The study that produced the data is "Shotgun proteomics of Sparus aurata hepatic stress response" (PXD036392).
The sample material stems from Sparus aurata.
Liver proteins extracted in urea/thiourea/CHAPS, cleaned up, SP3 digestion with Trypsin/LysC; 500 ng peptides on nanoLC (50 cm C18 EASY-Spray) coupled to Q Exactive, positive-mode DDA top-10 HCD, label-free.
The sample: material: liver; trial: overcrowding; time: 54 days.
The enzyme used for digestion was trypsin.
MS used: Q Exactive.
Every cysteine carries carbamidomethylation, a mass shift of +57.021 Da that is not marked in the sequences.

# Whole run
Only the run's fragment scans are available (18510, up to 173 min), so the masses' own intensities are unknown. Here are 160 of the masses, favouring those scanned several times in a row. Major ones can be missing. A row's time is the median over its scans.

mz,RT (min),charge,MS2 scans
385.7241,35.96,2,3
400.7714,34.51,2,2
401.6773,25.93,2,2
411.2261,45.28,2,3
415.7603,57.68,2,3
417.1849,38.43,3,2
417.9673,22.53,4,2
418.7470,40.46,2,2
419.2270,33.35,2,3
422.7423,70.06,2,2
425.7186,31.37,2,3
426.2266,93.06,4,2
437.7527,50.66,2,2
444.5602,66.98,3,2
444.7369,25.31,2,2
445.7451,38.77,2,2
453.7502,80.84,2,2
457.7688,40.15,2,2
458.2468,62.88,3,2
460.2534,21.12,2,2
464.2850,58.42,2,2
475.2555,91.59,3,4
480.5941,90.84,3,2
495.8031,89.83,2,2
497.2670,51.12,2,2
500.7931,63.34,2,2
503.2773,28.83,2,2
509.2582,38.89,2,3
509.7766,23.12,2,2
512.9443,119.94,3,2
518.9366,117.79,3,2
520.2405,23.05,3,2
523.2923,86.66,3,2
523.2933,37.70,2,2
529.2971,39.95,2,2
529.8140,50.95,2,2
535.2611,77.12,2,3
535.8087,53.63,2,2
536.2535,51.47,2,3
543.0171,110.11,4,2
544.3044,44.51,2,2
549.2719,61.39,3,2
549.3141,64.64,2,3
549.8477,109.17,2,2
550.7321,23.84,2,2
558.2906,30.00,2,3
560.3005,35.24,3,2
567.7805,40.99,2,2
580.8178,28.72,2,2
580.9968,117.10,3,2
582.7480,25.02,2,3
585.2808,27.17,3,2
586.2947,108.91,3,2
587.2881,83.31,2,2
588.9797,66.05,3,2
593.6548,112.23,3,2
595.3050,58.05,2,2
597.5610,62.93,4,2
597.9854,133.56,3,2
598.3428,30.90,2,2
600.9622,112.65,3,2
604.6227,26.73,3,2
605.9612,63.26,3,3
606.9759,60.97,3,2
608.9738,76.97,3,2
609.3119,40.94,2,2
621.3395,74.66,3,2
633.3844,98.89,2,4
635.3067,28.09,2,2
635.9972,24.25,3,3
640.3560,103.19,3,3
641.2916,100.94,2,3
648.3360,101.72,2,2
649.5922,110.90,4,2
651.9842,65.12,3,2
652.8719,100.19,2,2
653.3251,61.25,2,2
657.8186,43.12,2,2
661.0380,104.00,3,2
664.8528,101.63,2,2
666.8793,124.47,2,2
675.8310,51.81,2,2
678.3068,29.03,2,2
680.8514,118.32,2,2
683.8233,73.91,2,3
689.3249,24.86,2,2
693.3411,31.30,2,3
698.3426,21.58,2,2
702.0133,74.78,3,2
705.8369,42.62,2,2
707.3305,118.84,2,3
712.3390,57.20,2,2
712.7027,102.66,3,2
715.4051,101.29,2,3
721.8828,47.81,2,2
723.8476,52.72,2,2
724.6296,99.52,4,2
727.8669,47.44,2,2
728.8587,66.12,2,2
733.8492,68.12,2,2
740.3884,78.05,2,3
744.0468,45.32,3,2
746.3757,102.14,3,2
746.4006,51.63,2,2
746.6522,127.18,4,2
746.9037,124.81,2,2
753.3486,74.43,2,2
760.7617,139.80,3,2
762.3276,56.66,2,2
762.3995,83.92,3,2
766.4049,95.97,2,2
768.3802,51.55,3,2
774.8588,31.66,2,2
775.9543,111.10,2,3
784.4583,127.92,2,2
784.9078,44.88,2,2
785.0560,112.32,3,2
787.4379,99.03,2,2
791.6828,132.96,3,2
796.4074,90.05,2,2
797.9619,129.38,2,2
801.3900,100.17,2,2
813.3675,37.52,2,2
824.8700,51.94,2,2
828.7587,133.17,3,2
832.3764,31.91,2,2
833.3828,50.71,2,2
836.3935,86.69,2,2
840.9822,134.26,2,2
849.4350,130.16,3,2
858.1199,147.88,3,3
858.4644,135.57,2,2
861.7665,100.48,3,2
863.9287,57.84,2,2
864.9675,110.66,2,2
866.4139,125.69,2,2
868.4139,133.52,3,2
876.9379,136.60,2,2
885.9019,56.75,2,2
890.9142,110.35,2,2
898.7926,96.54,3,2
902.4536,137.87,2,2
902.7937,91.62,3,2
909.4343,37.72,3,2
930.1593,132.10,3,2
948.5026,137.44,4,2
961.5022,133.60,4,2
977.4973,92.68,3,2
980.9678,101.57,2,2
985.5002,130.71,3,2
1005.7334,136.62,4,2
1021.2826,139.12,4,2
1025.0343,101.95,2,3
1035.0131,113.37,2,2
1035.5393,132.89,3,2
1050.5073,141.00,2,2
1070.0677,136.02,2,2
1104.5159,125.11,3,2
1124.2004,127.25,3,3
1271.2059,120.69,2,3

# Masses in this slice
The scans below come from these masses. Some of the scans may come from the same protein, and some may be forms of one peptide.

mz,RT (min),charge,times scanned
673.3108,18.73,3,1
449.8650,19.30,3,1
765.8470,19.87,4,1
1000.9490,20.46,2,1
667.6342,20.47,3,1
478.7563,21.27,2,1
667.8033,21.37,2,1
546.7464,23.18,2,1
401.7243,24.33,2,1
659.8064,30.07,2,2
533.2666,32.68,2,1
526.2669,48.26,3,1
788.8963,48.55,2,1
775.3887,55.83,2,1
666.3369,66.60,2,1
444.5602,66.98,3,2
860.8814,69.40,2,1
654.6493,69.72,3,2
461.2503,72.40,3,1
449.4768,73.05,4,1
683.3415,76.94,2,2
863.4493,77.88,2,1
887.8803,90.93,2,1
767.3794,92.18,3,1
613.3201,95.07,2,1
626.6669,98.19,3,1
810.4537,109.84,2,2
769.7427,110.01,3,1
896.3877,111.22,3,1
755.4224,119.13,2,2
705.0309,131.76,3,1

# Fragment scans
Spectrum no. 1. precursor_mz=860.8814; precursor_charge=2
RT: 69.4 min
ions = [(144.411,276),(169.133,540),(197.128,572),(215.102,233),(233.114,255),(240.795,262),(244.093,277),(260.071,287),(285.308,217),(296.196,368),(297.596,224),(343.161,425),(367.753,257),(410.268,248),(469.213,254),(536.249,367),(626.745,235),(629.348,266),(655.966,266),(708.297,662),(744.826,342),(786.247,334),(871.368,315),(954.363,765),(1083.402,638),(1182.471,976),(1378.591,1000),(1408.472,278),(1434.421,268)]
Explained peaks:
| m/z | ion |
|---|---|
| 536.249 | y4 |
| 708.297 | y6 |
| 954.363 | y8 |
| 1083.402 | y9 |
| 1182.471 | y10 |
| 1378.591 | y12 |
| 215.102 | b2 |
| 343.161 | b3 |
| 744.826 | y13-H2O++ |
| 169.133 | internal PV-CO |
| 197.128 | internal PV |
| 244.093 | internal DQ |
| 296.196 | internal PVV |
Suggested sequence: VDQPVVEMDGDEMTR [very strong]
Source protein: isocitrate dehydrogenase (NADP(+)) (IDH2, A0A671WT70)

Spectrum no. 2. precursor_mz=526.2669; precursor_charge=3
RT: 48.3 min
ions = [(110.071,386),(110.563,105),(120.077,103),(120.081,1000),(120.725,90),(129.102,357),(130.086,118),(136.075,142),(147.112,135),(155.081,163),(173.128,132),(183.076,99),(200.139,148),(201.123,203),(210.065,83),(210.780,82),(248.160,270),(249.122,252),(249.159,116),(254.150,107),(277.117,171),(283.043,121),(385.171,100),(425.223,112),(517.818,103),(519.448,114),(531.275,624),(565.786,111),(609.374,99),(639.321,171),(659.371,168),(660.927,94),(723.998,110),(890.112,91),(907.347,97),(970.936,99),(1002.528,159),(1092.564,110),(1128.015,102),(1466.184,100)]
Explained peaks:
| m/z | ion |
|---|---|
| 147.112 | y1 |
| 248.160 | y2 |
| 531.275 | y5 |
| 659.371 | y6 |
| 565.786 | y10++ |
| 639.321 | y11++ |
| 129.102 | y1-H2O |
| 130.086 | y1-NH3 |
| 183.076 | b2-H2O |
| 385.171 | internal PGET |
| 120.081 | F immonium |
Suggested sequence: EAVFENLDKPGETK [strong]
Source protein: Sulfide:quinone oxidoreductase, mitochondrial (SQOR, A0A671WFM8)

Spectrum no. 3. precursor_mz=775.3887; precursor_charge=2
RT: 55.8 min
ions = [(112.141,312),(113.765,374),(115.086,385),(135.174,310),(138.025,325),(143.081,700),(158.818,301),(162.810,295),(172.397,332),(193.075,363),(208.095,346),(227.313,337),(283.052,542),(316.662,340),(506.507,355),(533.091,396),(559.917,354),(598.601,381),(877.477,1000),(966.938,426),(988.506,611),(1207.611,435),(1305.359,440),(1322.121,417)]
Explained peaks:
| m/z | ion |
|---|---|
| 877.477 | y8 |
| 1207.611 | y11 |
| 143.081 | b2 |
| 988.506 | y9-NH3 |
| 115.086 | a2 |
Suggested sequence: AAAEAMQGPIQTAYK [weak]
Source protein: Enhancer of mRNA-decapping protein 4 (EDC4, A0A671V9L7), if the peptide is right

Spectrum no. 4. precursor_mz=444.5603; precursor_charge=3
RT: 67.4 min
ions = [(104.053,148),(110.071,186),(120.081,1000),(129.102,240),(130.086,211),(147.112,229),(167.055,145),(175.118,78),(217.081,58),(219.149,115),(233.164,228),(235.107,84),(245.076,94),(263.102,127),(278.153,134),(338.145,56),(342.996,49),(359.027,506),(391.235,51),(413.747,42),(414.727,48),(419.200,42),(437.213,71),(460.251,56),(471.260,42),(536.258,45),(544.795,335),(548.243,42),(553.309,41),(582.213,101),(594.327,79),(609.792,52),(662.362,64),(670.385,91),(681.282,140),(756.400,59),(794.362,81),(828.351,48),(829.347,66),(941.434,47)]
Explained peaks:
| m/z | ion |
|---|---|
| 147.112 | y1 |
| 278.153 | y2 |
| 391.235 | y3 |
| 756.400 | y6 |
| 536.258 | y9++ |
| 609.792 | y10++ |
| 941.434 | b8 |
| 129.102 | y1-H2O |
| 130.086 | y1-NH3 |
| 233.164 | a2 |
| 217.081 | internal DE-CO |
| 235.107 | internal FD-CO |
| 245.076 | internal DE |
| 263.102 | internal FD |
| 338.145 | internal EAH |
| 437.213 | internal AHEV |
| 104.053 | M immonium |
| 110.071 | H immonium |
| 120.081 | F immonium |
Suggested sequence: LFDEAHEVIMK [very strong]
Source protein: glutathione transferase (gstt1a, A0A671X715)

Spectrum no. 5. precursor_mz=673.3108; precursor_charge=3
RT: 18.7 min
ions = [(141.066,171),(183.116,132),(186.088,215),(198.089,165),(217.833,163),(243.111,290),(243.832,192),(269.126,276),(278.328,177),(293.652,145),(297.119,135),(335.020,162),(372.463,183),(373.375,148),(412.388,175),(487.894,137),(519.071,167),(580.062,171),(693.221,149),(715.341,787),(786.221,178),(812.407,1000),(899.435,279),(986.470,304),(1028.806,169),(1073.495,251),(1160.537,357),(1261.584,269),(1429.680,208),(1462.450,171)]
Explained peaks:
| m/z | ion |
|---|---|
| 812.407 | y7 |
| 899.435 | y8 |
| 986.470 | y9 |
| 1073.495 | y10 |
| 1160.537 | y11 |
| 1261.584 | y12 |
| 1429.680 | y14 |
| 186.088 | b2 |
| 243.111 | b3 |
| 297.119 | b4-NH3 |
Suggested sequence: ANGASSTPATSSSSPSSQTHR [very strong]
Source protein: Perilipin (PLIN2, A0A671YVB0)

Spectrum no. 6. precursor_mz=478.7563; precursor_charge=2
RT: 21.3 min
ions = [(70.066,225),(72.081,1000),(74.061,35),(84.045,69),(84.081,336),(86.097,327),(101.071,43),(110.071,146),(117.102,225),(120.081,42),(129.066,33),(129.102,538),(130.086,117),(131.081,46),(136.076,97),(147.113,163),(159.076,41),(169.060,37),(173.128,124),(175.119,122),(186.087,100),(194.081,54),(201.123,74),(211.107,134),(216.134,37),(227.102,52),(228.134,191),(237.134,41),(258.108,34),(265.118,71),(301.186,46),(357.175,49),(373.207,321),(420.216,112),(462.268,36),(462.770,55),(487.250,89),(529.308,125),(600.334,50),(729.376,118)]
Explained peaks:
| m/z | ion |
|---|---|
| 147.113 | y1 |
| 373.207 | y3 |
| 487.250 | y4 |
| 600.334 | y5 |
| 729.376 | y6 |
| 228.134 | b2 |
| 357.175 | b3 |
| 129.102 | y1-H2O |
| 130.086 | y1-NH3 |
| 420.216 | y7-H2O++ |
| 211.107 | b2-NH3 |
| 227.102 | internal PE |
| 258.108 | internal QE |
| 70.066 | P immonium |
| 72.081 | V immonium |
| 84.045 | E-H2O immonium |
| 84.081 | K-NH3 immonium |
| 86.097 | L/I immonium |
| 101.071 | Q immonium |
Suggested sequence: VQEINPEK [very strong]
Source protein: Sulfide:quinone oxidoreductase, mitochondrial (SQOR, A0A671WFM8)

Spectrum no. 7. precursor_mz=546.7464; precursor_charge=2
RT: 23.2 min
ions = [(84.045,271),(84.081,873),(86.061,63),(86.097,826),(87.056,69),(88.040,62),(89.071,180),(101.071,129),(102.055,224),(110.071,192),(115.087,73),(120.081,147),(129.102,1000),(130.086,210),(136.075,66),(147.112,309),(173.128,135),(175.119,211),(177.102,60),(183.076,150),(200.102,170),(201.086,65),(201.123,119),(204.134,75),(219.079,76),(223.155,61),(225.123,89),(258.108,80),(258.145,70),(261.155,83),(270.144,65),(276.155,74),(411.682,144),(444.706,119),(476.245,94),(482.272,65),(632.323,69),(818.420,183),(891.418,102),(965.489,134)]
Explained peaks: no assignments
Suggested sequence: unassigned

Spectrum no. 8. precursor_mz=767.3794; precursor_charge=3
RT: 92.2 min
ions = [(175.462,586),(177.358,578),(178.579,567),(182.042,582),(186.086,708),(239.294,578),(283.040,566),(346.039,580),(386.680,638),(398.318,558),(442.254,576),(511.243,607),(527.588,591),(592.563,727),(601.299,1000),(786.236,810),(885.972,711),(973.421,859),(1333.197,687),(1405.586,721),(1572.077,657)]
Explained peaks:
| m/z | ion |
|---|---|
| 601.299 | y6 |
| 973.421 | y9 |
| 186.086 | b2 |
Suggested sequence: GQAPPLVTTDFTVEDQGNASPR [weak]
Source protein: SEC24 homolog D, COPII coat complex component (SEC24D, A0A671YUA6), if the peptide is right

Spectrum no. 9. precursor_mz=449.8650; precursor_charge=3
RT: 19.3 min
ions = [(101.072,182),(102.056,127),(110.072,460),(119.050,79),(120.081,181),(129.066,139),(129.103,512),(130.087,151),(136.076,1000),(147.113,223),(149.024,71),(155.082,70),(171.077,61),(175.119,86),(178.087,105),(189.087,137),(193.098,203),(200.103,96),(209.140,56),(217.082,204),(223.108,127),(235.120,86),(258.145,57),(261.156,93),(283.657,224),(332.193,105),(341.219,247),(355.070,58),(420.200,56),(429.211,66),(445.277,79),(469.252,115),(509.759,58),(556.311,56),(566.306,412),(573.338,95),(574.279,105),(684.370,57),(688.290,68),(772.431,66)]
Explained peaks:
| m/z | ion |
|---|---|
| 147.113 | y1 |
| 332.193 | y3 |
| 469.252 | y4 |
| 566.306 | y5 |
| 283.657 | y5++ |
| 129.103 | y1-H2O |
| 130.087 | y1-NH3 |
| 223.108 | a2 |
| 189.087 | internal SE-CO |
| 217.082 | internal SE |
| 235.120 | internal PH |
| 420.200 | internal PHNA |
| 102.056 | E immonium |
| 110.072 | H immonium |
| 136.076 | Y immonium |
Suggested sequence: YSETDADPHNAK [strong]
Source protein: stearoyl-CoA 9-desaturase (SCD1b, J7HGT0)

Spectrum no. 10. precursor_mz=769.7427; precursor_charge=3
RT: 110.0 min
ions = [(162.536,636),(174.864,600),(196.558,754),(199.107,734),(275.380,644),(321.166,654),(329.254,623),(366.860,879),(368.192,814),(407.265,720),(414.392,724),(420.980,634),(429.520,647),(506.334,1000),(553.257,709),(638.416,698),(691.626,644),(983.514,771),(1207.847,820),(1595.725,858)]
Explained peaks:
| m/z | ion |
|---|---|
| 407.265 | y3 |
| 506.334 | y4 |
| 199.107 | b2 |
Suggested sequence: TPILLHDHNEFLNEQVFLK [weak]
Source protein: N-acyl-aliphatic-L-amino acid amidohydrolase (ACY1, A0A671YCV1), if the peptide is right

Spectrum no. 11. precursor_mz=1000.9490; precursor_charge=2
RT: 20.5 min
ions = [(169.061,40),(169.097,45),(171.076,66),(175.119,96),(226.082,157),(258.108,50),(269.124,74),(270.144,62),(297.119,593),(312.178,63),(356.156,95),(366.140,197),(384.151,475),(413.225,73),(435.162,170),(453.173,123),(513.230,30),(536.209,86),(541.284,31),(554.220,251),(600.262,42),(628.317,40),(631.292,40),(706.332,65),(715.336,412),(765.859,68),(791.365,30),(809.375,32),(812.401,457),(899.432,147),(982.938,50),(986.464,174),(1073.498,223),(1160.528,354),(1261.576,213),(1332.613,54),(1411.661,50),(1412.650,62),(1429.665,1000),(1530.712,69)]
Against scan 5, this peptide measures about 17.03 Da lighter. Recurring here: scan 5's y7, y8, y9, y10, y11, y12 and y14. Moved by the same mass: scan 5's b2 to 169.061, b3 to 226.082.
Explained peaks:
| m/z | ion |
|---|---|
| 175.119 | y1 |
| 312.178 | y2 |
| 413.225 | y3 |
| 541.284 | y4 |
| 628.317 | y5 |
| 812.401 | y7 |
| 899.432 | y8 |
| 986.464 | y9 |
| 1073.498 | y10 |
| 1160.528 | y11 |
| 1261.576 | y12 |
| 631.292 | y12++ |
| 1332.613 | y13 |
| 1429.665 | y14 |
| 1530.712 | y15 |
| 765.859 | y15++ |
| 809.375 | y16++ |
| 169.061 | b2 |
| 226.082 | b3 |
| 297.119 | b4 |
| 384.151 | b5 |
| 1411.661 | y14-H2O |
| 1412.650 | y14-NH3 |
| 706.332 | y14-H2O++ |
| 366.140 | b5-H2O |
| 453.173 | b6-H2O |
| 554.220 | b7-H2O |
| 269.124 | a4 |
| 356.156 | a5 |
| 169.097 | internal PA |
| 270.144 | internal TPA |
Suggested sequence: AN[Ammonia-loss]GASSTPATSSSSPSSQTHR [moderate]
Source protein: Perilipin (PLIN2, A0A671YVB0), if the peptide is right

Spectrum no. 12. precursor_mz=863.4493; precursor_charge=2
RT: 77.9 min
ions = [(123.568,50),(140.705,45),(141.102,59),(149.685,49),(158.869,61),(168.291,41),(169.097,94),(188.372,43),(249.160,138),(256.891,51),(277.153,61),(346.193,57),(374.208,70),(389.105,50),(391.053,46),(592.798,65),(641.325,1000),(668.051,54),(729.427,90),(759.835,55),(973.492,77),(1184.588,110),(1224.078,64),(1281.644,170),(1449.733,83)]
Explained peaks:
| m/z | ion |
|---|---|
| 729.427 | y7 |
| 973.492 | y9 |
| 1184.588 | y11 |
| 592.798 | y11++ |
| 1281.644 | y12 |
| 641.325 | y12++ |
| 1449.733 | y14 |
| 277.153 | b2 |
| 374.208 | b3 |
| 249.160 | a2 |
| 141.102 | internal PA-CO |
| 169.097 | internal PA |
Suggested sequence: IYPAPPNEDASPVSLR [strong]
Source protein: Transketolase (TKT, A0A671VZ43)

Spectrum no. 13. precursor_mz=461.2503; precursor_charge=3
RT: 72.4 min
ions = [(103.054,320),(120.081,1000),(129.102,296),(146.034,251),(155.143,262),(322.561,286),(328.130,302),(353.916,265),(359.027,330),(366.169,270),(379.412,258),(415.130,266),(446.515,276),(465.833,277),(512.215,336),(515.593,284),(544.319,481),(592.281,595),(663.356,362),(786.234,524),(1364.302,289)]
Explained peaks:
| m/z | ion |
|---|---|
| 544.319 | y5 |
| 592.281 | b5 |
| 120.081 | F immonium |
Suggested sequence: RGYTNVFNALAR [weak]
Source protein: Mitochondrial 2-oxoglutarate/malate carrier protein (SLC25A11, A0A671WW28), if the peptide is right

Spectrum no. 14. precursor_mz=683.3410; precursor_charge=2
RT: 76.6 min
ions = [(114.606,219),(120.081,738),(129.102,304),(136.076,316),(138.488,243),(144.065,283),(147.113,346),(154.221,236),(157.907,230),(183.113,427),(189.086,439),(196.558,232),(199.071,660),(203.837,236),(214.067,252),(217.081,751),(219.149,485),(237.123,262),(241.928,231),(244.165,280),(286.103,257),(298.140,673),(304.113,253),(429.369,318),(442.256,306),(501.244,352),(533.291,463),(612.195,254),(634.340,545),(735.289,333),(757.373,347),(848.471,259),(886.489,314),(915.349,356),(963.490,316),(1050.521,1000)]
Explained peaks:
| m/z | ion |
|---|---|
| 147.113 | y1 |
| 533.291 | y5 |
| 634.340 | y6 |
| 848.471 | y8 |
| 963.490 | y9 |
| 1050.521 | y10 |
| 217.081 | b2 |
| 129.102 | y1-H2O |
| 199.071 | b2-H2O |
| 298.140 | b3-H2O |
| 189.086 | a2 |
| 286.103 | internal SDT-H2O |
| 304.113 | internal SDT |
Suggested sequence: DTVSDTLTSAVEK [very strong]
Source protein: Perilipin (PLIN2, A0A671YVB0)

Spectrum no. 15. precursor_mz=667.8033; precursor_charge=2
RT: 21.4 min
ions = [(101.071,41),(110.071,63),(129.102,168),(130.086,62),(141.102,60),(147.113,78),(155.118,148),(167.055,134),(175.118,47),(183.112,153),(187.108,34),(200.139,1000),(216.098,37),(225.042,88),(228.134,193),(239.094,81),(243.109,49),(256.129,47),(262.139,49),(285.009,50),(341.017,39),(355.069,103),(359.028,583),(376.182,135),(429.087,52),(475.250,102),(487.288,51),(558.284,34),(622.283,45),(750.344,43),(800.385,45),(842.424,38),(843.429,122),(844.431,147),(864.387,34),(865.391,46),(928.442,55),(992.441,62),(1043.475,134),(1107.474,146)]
Explained peaks:
| m/z | ion |
|---|---|
| 147.113 | y1 |
| 262.139 | y2 |
| 376.182 | y3 |
| 475.250 | y4 |
| 622.283 | y5 |
| 750.344 | y6 |
| 864.387 | y7 |
| 992.441 | y9 |
| 1107.474 | y10 |
| 228.134 | b2 |
| 129.102 | y1-H2O |
| 130.086 | y1-NH3 |
| 558.284 | y5-CH4SO |
| 800.385 | y7-CH4SO |
| 928.442 | y9-CH4SO |
| 1043.475 | y10-CH4SO |
| 200.139 | a2 |
| 243.109 | internal NQ |
| 101.071 | Q immonium |
Suggested sequence: NIDGANQM[Oxidation]VNDK [very strong]
Source protein: Perilipin (PLIN2, A0A671YVB0)

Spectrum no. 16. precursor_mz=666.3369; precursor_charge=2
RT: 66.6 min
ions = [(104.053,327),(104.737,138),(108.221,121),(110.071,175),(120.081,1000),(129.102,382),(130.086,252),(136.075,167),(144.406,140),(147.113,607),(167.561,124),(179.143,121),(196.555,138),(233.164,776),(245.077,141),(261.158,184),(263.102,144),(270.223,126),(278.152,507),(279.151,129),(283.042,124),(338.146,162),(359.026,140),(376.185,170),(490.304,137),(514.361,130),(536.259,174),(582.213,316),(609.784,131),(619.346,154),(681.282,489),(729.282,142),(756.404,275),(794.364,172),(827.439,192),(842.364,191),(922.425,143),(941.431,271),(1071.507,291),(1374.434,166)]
The same neutral mass as scan 4, in a different charge state. Shared peaks include scan 4's b8, y1, y2, y6 and y9++.
Explained peaks:
| m/z | ion |
|---|---|
| 147.113 | y1 |
| 278.152 | y2 |
| 490.304 | y4 |
| 619.346 | y5 |
| 756.404 | y6 |
| 827.439 | y7 |
| 1071.507 | y9 |
| 536.259 | y9++ |
| 261.158 | b2 |
| 376.185 | b3 |
| 842.364 | b7 |
| 941.431 | b8 |
| 129.102 | y1-H2O |
| 130.086 | y1-NH3 |
| 233.164 | a2 |
| 245.077 | internal DE |
| 263.102 | internal FD |
| 338.146 | internal EAH |
| 104.053 | M immonium |
| 110.071 | H immonium |
| 120.081 | F immonium |
Suggested sequence: LFDEAHEVIMK [very strong]
Source protein: glutathione transferase (gstt1a, A0A671X715)

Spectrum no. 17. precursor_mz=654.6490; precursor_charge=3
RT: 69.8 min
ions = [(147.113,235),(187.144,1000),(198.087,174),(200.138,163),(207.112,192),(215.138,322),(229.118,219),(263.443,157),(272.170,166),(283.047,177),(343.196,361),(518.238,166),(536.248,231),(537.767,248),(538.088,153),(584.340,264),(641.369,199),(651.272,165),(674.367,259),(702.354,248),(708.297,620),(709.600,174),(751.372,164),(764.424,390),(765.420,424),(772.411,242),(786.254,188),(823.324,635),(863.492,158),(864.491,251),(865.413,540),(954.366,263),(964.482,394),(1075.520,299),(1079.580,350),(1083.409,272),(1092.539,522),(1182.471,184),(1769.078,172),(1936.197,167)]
Compared with scan 1, the neutral mass is about 241.18 Da heavier. Shared peaks include that scan's y4, y6, y8, y9 and y10. Shifted by that mass: scan 1's b3 to 584.340 (b5 here).
Explained peaks:
| m/z | ion |
|---|---|
| 536.248 | y4 |
| 651.272 | y5 |
| 708.297 | y6 |
| 823.324 | y7 |
| 954.366 | y8 |
| 1083.409 | y9 |
| 1182.471 | y10 |
| 584.340 | b5 |
| 518.238 | y4-H2O |
| 343.196 | internal KVD |
Suggested sequence: IKVDQPVVEMDGDEMTR [very strong]
Source protein: isocitrate dehydrogenase (NADP(+)) (IDH2, A0A671WT70)

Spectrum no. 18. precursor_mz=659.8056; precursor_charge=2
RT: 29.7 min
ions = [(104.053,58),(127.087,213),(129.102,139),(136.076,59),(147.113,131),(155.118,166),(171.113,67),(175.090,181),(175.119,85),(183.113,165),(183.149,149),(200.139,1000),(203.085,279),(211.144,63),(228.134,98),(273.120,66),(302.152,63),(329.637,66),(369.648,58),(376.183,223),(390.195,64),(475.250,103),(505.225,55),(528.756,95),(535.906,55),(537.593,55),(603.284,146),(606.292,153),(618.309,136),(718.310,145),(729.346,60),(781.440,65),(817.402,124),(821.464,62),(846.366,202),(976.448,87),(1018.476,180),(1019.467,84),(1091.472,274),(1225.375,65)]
Compared with scan 15, this peptide measures about 16.00 Da lighter. Recurring here: scan 15's b2, y1, y3 and y4. Shifted by that mass: scan 15's y5 to 606.292, y9 to 976.448, y10 to 1091.472.
Explained peaks:
| m/z | ion |
|---|---|
| 147.113 | y1 |
| 376.183 | y3 |
| 475.250 | y4 |
| 606.292 | y5 |
| 976.448 | y9 |
| 1091.472 | y10 |
| 228.134 | b2 |
| 129.102 | y1-H2O |
| 200.139 | a2 |
| 104.053 | M immonium |
Suggested sequence: NIDGANQMVNDK [very strong]
Source protein: Perilipin (PLIN2, A0A671YVB0)

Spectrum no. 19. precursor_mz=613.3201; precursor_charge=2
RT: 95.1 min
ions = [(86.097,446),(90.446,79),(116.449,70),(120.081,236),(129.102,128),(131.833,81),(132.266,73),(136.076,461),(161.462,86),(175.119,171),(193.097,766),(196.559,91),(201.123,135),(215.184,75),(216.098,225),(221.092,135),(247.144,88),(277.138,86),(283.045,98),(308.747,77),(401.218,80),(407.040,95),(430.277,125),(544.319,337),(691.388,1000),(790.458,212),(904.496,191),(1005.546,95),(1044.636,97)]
Explained peaks:
| m/z | ion |
|---|---|
| 175.119 | y1 |
| 430.277 | y4 |
| 544.319 | y5 |
| 691.388 | y6 |
| 790.458 | y7 |
| 904.496 | y8 |
| 1005.546 | y9 |
| 221.092 | b2 |
| 193.097 | a2 |
| 216.098 | internal TN |
| 247.144 | internal VF |
| 86.097 | L/I immonium |
| 120.081 | F immonium |
| 136.076 | Y immonium |
Suggested sequence: GYTNVFNALAR [very strong]
Source protein: Mitochondrial 2-oxoglutarate/malate carrier protein (SLC25A11, A0A671WW28)

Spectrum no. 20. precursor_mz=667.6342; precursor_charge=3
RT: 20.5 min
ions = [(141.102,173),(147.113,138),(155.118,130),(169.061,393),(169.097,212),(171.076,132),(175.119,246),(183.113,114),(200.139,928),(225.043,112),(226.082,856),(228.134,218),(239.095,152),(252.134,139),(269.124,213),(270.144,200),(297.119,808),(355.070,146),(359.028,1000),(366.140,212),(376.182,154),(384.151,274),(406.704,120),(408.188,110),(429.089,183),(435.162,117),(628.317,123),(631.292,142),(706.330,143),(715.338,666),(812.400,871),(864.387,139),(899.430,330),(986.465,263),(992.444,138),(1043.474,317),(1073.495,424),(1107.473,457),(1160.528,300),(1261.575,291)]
Against scan 5, the neutral mass is about 17.03 Da lighter. Shared peaks include scan 5's y7, y8, y9, y10, y11 and y12. Shifted by that mass: scan 5's b2 to 169.061, b3 to 226.082.
Explained peaks:
| m/z | ion |
|---|---|
| 175.119 | y1 |
| 628.317 | y5 |
| 812.400 | y7 |
| 406.704 | y7++ |
| 899.430 | y8 |
| 986.465 | y9 |
| 1073.495 | y10 |
| 1160.528 | y11 |
| 1261.575 | y12 |
| 631.292 | y12++ |
| 169.061 | b2 |
| 226.082 | b3 |
| 297.119 | b4 |
| 384.151 | b5 |
| 706.330 | y14-H2O++ |
| 366.140 | b5-H2O |
| 269.124 | a4 |
| 141.102 | internal PA-CO |
| 169.097 | internal PA |
| 252.134 | internal TPA-H2O |
| 270.144 | internal TPA |
Suggested sequence: AN[Ammonia-loss]GASSTPATSSSSPSSQTHR [moderate]
Source protein: Perilipin (PLIN2, A0A671YVB0), if the peptide is right

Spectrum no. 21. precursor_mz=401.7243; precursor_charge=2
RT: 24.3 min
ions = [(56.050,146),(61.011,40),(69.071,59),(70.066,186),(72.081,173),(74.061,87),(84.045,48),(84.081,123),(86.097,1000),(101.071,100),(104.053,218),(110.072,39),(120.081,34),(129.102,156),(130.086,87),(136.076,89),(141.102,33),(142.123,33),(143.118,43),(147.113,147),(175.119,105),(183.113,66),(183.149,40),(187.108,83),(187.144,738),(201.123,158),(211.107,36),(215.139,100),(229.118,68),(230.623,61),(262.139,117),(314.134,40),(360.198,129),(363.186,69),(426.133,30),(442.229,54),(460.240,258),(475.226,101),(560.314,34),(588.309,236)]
Explained peaks:
| m/z | ion |
|---|---|
| 147.113 | y1 |
| 262.139 | y2 |
| 363.186 | y3 |
| 460.240 | y4 |
| 230.623 | y4++ |
| 229.118 | b2 |
| 129.102 | y1-H2O |
| 130.086 | y1-NH3 |
| 442.229 | y4-H2O |
| 211.107 | b2-H2O |
| 201.123 | a2 |
| 314.134 | internal PTD |
| 70.066 | P immonium |
| 72.081 | V immonium |
| 74.061 | T immonium |
| 84.045 | E-H2O immonium |
| 84.081 | K-NH3 immonium |
| 86.097 | L/I immonium |
Suggested sequence: EVIPTDK with an M+1 precursor [strong]
Source protein: Malate dehydrogenase (MDH1, A0A671TE49)

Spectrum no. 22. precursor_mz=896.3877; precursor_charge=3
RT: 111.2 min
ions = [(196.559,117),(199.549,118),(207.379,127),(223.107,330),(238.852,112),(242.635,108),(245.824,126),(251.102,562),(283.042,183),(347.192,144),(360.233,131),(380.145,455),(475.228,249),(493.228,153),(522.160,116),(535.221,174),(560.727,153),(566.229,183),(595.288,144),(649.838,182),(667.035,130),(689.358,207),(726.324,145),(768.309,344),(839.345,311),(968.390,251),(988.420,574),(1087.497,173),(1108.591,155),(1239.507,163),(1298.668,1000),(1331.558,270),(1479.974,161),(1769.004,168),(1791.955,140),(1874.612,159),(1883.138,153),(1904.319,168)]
Explained peaks:
| m/z | ion |
|---|---|
| 347.192 | y3 |
| 726.324 | y6 |
| 988.420 | y8 |
| 1087.497 | y9 |
| 1331.558 | y11 |
| 566.229 | b6 |
| 768.309 | b8 |
| 839.345 | b9 |
| 968.390 | b10 |
| 535.221 | b11++ |
| 493.228 | y4-NH3 |
| 1239.507 | b13-H2O |
| 380.145 | internal DTY |
Suggested sequence: HQN[Deamidated]GGAMAAETSTVEDVFDDTYAEK [strong]
Source protein: stearoyl-CoA 9-desaturase (SCD1b, J7HGT0)

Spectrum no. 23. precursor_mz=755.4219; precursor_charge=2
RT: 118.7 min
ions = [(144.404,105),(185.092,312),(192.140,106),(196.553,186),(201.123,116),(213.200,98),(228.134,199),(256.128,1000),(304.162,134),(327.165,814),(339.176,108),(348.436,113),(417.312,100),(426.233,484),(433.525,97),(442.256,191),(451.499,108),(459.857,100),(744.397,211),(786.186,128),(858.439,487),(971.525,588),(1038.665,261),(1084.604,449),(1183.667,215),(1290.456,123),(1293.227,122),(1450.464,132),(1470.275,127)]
Explained peaks:
| m/z | ion |
|---|---|
| 304.162 | y2 |
| 744.397 | y6 |
| 858.439 | y7 |
| 971.525 | y8 |
| 1084.604 | y9 |
| 1183.667 | y10 |
| 185.092 | b2 |
| 256.128 | b3 |
| 327.165 | b4 |
| 426.233 | b5 |
| 228.134 | a3 |
Suggested sequence: [Acetyl]-AAAAVIINQNVVER [very strong]
Source protein: Perilipin (PLIN2, A0A671YVB0)

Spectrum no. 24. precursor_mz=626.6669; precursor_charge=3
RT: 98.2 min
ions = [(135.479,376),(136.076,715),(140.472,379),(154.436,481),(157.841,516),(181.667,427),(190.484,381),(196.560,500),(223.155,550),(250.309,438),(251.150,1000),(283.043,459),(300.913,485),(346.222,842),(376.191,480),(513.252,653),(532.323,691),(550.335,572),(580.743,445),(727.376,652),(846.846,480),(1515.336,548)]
Explained peaks:
| m/z | ion |
|---|---|
| 376.191 | y4 |
| 513.252 | y5 |
| 727.376 | y7 |
| 251.150 | b2 |
| 550.335 | b5 |
| 346.222 | b3-H2O |
| 532.323 | b5-H2O |
| 223.155 | a2 |
Suggested sequence: HLLSVPFEDLTIHSGGR [strong]
Source protein: arylamine N-acetyltransferase (A0A671XEL2)

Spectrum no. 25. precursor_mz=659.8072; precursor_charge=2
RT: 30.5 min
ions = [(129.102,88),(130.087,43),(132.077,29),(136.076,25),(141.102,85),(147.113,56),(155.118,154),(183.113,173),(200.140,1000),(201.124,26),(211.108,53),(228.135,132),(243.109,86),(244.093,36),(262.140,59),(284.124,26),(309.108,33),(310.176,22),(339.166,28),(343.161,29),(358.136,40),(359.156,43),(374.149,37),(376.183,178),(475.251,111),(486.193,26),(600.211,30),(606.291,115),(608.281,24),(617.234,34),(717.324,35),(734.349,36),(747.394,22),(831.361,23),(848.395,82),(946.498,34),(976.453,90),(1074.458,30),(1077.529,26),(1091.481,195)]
The same precursor as scan 18. The peaks in common include scan 18's b2, y1, y3, y4, y5, y9 and y10.
Explained peaks:
| m/z | ion |
|---|---|
| 147.113 | y1 |
| 262.140 | y2 |
| 376.183 | y3 |
| 475.251 | y4 |
| 606.291 | y5 |
| 734.349 | y6 |
| 848.395 | y7 |
| 976.453 | y9 |
| 1091.481 | y10 |
| 228.135 | b2 |
| 343.161 | b3 |
| 129.102 | y1-H2O |
| 130.087 | y1-NH3 |
| 359.156 | y3-NH3 |
| 717.324 | y6-NH3 |
| 831.361 | y7-NH3 |
| 1074.458 | y10-NH3 |
| 211.108 | b2-NH3 |
| 200.140 | a2 |
| 243.109 | internal NQ |
| 244.093 | internal DGA |
| 358.136 | internal DGAN |
| 374.149 | internal NQM |
Suggested sequence: NIDGANQMVNDK [very strong]
Source protein: Perilipin (PLIN2, A0A671YVB0)

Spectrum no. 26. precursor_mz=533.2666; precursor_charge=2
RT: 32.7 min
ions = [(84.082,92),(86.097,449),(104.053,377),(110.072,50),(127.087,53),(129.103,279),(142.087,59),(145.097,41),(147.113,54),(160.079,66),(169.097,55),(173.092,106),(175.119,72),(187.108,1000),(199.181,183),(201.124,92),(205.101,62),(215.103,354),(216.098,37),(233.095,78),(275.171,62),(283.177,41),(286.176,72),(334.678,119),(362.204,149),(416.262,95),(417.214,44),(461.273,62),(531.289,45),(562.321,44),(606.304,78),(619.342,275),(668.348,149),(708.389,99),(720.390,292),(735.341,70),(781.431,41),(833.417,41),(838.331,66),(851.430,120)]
Explained peaks:
| m/z | ion |
|---|---|
| 147.113 | y1 |
| 275.171 | y3 |
| 362.204 | y4 |
| 461.273 | y5 |
| 562.321 | y6 |
| 619.342 | y7 |
| 720.390 | y8 |
| 851.430 | y9 |
| 215.103 | b2 |
| 129.103 | y1-H2O |
| 201.124 | y2-NH3 |
| 833.417 | y9-H2O |
| 417.214 | y9-H2O++ |
| 187.108 | a2 |
| 205.101 | internal MT-CO |
| 216.098 | internal SGA |
| 233.095 | internal MT |
| 84.082 | K-NH3 immonium |
| 104.053 | M immonium |
Suggested sequence: DVMTGTVSGAK [very strong]
Source protein: Perilipin (PLIN2, A0A671YVB0)
Another precursor seems to contribute: TALIHDGLAR, 2+, precursor 533.80. Ions: b2 173.092, y1 175.119, b3 286.176, y4 416.262, y5 531.289, y6 668.348, y7 781.431

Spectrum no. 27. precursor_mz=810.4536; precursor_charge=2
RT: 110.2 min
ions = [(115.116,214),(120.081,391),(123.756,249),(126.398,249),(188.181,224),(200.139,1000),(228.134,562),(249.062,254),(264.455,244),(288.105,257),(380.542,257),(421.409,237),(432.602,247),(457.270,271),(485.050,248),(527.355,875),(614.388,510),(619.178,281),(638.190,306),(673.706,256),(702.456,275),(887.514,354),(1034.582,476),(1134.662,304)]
Explained peaks:
| m/z | ion |
|---|---|
| 527.355 | y5 |
| 614.388 | y6 |
| 887.514 | y9 |
| 1034.582 | y10 |
| 228.134 | b2 |
| 200.139 | a2 |
| 120.081 | F immonium |
Suggested sequence: NITSAVFTTASPIIGK [strong]
Source protein: Perilipin (PLIN2, A0A671YVB0)

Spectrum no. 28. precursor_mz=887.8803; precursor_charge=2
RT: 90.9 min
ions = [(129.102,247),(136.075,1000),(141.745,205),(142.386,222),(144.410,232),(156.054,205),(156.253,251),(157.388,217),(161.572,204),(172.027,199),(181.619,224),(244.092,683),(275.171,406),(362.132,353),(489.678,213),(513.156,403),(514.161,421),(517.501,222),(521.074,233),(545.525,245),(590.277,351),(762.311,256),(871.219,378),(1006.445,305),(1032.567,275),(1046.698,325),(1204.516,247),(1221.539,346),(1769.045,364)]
Explained peaks:
| m/z | ion |
|---|---|
| 275.171 | y2 |
| 590.277 | y5 |
| 1006.445 | y9 |
| 1221.539 | y11 |
| 244.092 | b3 |
| 129.102 | y1-H2O |
| 1204.516 | y11-NH3 |
| 136.075 | Y immonium |
Suggested sequence: GDAYFNTGDLMAEDQK [strong]
Source protein: long-chain-fatty-acid--CoA ligase (SLC27A6, A0A671W167)

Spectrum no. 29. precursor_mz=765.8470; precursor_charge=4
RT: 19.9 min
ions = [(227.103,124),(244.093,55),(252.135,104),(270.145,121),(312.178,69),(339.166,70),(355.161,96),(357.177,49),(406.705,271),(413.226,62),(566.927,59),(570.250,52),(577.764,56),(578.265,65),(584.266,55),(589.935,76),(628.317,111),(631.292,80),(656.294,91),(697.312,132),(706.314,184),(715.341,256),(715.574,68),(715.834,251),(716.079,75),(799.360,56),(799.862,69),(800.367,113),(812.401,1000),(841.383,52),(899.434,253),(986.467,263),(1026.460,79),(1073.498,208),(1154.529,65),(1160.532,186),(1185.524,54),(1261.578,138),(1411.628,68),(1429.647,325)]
Relative to scan 5, the neutral mass is about 1042.45 Da heavier. The peaks in common include that scan's y7, y8, y9, y10, y11 and y12.
Explained peaks:
| m/z | ion |
|---|---|
| 312.178 | y2 |
| 413.226 | y3 |
| 628.317 | y5 |
| 715.341 | y6 |
| 812.401 | y7 |
| 406.705 | y7++ |
| 899.434 | y8 |
| 986.467 | y9 |
| 1073.498 | y10 |
| 1160.532 | y11 |
| 1261.578 | y12 |
| 631.292 | y12++ |
| 800.367 | y16-H2O++ |
| 227.103 | internal PE |
| 244.093 | internal AN[Deamidated]G |
| 252.135 | internal TPA-H2O |
| 270.145 | internal TPA |
| 355.161 | internal PEQ |
| 357.177 | internal STPA |
| 570.250 | internal PEQSQ |
Suggested sequence: MAPEQSQNRAN[Deamidated]GASSTPATSSSSPSSQTHR [moderate]; MAPEQSQN[Deamidated]RANGASSTPATSSSSPSSQTHR [very weak]
Source protein: Perilipin (PLIN2, A0A671YVB0), if the peptide is right

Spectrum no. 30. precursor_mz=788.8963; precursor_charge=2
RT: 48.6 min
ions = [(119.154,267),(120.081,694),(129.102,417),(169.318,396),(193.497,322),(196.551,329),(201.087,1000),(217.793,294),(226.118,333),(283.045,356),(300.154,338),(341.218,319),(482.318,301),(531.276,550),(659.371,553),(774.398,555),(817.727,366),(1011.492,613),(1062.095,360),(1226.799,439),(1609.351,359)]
Explained peaks:
| m/z | ion |
|---|---|
| 531.276 | y5 |
| 659.371 | y6 |
| 774.398 | y7 |
| 201.087 | b2 |
| 300.154 | b3 |
| 129.102 | y1-H2O |
| 120.081 | F immonium |
Suggested sequence: EAVFENLDKPGETK [strong]
Source protein: Sulfide:quinone oxidoreductase, mitochondrial (SQOR, A0A671WFM8)

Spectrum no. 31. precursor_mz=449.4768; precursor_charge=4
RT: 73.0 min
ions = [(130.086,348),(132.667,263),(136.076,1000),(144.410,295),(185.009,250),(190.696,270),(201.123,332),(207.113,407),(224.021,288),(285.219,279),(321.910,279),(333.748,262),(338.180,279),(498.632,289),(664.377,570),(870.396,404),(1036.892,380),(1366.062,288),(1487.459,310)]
Explained peaks:
| m/z | ion |
|---|---|
| 870.396 | y8 |
| 201.123 | b2 |
| 338.180 | b3 |
| 130.086 | y1-NH3 |
Suggested sequence: TVHLMFVPDEEVGGHK [weak]
Source protein: N-acyl-aliphatic-L-amino acid amidohydrolase (ACY1, A0A671YCV1), if the peptide is right

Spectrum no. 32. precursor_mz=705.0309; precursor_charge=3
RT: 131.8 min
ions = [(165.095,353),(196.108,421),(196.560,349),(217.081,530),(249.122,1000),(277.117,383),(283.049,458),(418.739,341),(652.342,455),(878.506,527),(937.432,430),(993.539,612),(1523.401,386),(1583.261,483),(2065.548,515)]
Explained peaks:
| m/z | ion |
|---|---|
| 652.342 | y5 |
| 878.506 | y7 |
| 993.539 | y8 |
| 277.117 | b2 |
| 249.122 | a2 |
| 217.081 | internal SE |
Suggested sequence: EFISELNSTVDLIEYGRK [weak]
Source protein: Perilipin (PLIN2, A0A671YVB0), if the peptide is right

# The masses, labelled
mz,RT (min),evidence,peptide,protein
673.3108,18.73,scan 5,ANGASSTPATSSSSPSSQTHR,PLIN2
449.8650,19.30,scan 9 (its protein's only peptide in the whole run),YSETDADPHNAK,SCD1b (rests on one peptide)
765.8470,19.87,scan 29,MAPEQSQNRAN[Deamidated]GASSTPATSSSSPSSQTHR (uncertain),"PLIN2, if the peptide is right"
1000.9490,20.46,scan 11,AN[Ammonia-loss]GASSTPATSSSSPSSQTHR (uncertain),"PLIN2, if the peptide is right"
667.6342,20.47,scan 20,AN[Ammonia-loss]GASSTPATSSSSPSSQTHR (uncertain),"PLIN2, if the peptide is right"
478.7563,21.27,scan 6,VQEINPEK,SQOR
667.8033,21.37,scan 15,NIDGANQM[Oxidation]VNDK,PLIN2
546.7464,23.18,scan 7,unknown,-
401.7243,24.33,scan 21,EVIPTDK with an M+1 precursor,MDH1
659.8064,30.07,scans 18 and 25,NIDGANQMVNDK,PLIN2
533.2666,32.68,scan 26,DVMTGTVSGAK,PLIN2
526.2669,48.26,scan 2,EAVFENLDKPGETK,SQOR
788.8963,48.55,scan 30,EAVFENLDKPGETK,SQOR
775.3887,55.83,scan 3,AAAEAMQGPIQTAYK (uncertain),"EDC4, if the peptide is right"
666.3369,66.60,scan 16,LFDEAHEVIMK,gstt1a
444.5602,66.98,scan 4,LFDEAHEVIMK,gstt1a
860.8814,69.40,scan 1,VDQPVVEMDGDEMTR,IDH2
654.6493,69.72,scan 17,IKVDQPVVEMDGDEMTR,IDH2
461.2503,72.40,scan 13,RGYTNVFNALAR (uncertain),"SLC25A11, if the peptide is right"
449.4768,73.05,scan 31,TVHLMFVPDEEVGGHK (uncertain),"ACY1, if the peptide is right"
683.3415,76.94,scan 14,DTVSDTLTSAVEK,PLIN2
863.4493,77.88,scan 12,IYPAPPNEDASPVSLR,TKT
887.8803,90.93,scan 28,GDAYFNTGDLMAEDQK,SLC27A6
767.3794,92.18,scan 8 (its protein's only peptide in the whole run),GQAPPLVTTDFTVEDQGNASPR (uncertain),"SEC24D, if the peptide is right (rests on one peptide)"
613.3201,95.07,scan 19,GYTNVFNALAR,SLC25A11
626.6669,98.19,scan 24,HLLSVPFEDLTIHSGGR,arylamine N-acetyltransferase (A0A671XEL2)
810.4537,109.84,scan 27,NITSAVFTTASPIIGK,PLIN2
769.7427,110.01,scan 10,TPILLHDHNEFLNEQVFLK (uncertain),"ACY1, if the peptide is right"
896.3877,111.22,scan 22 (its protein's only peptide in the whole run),HQN[Deamidated]GGAMAAETSTVEDVFDDTYAEK,SCD1b (rests on one peptide)
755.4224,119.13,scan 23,[Acetyl]-AAAAVIINQNVVER,PLIN2
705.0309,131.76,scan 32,EFISELNSTVDLIEYGRK (uncertain),"PLIN2, if the peptide is right"

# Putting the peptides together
- Scans 1 and 17: 2 peptides of isocitrate dehydrogenase (NADP(+)) (IDH2, A0A671WT70). These scans cover residues 135-151 of its 542 residues.
- Scans 2, 6 and 30: 2 peptides of Sulfide:quinone oxidoreductase, mitochondrial (SQOR, A0A671WFM8). These scans cover residues 134-141 and 288-301 of its 466 residues.
- Scans 5, 14, 15, 18, 23, 25, 26 and 27: 6 peptides of Perilipin (PLIN2, A0A671YVB0). These scans cover residues 2-15, 56-71, 117-140, 265-276 and 411-431 of its 447 residues. Scans 11, 20, 29 and 32 may belong here too.
- Scans 9 and 22: 2 peptides of stearoyl-CoA 9-desaturase (SCD1b, J7HGT0). These scans cover residues 14-38 and 139-150 of its 335 residues.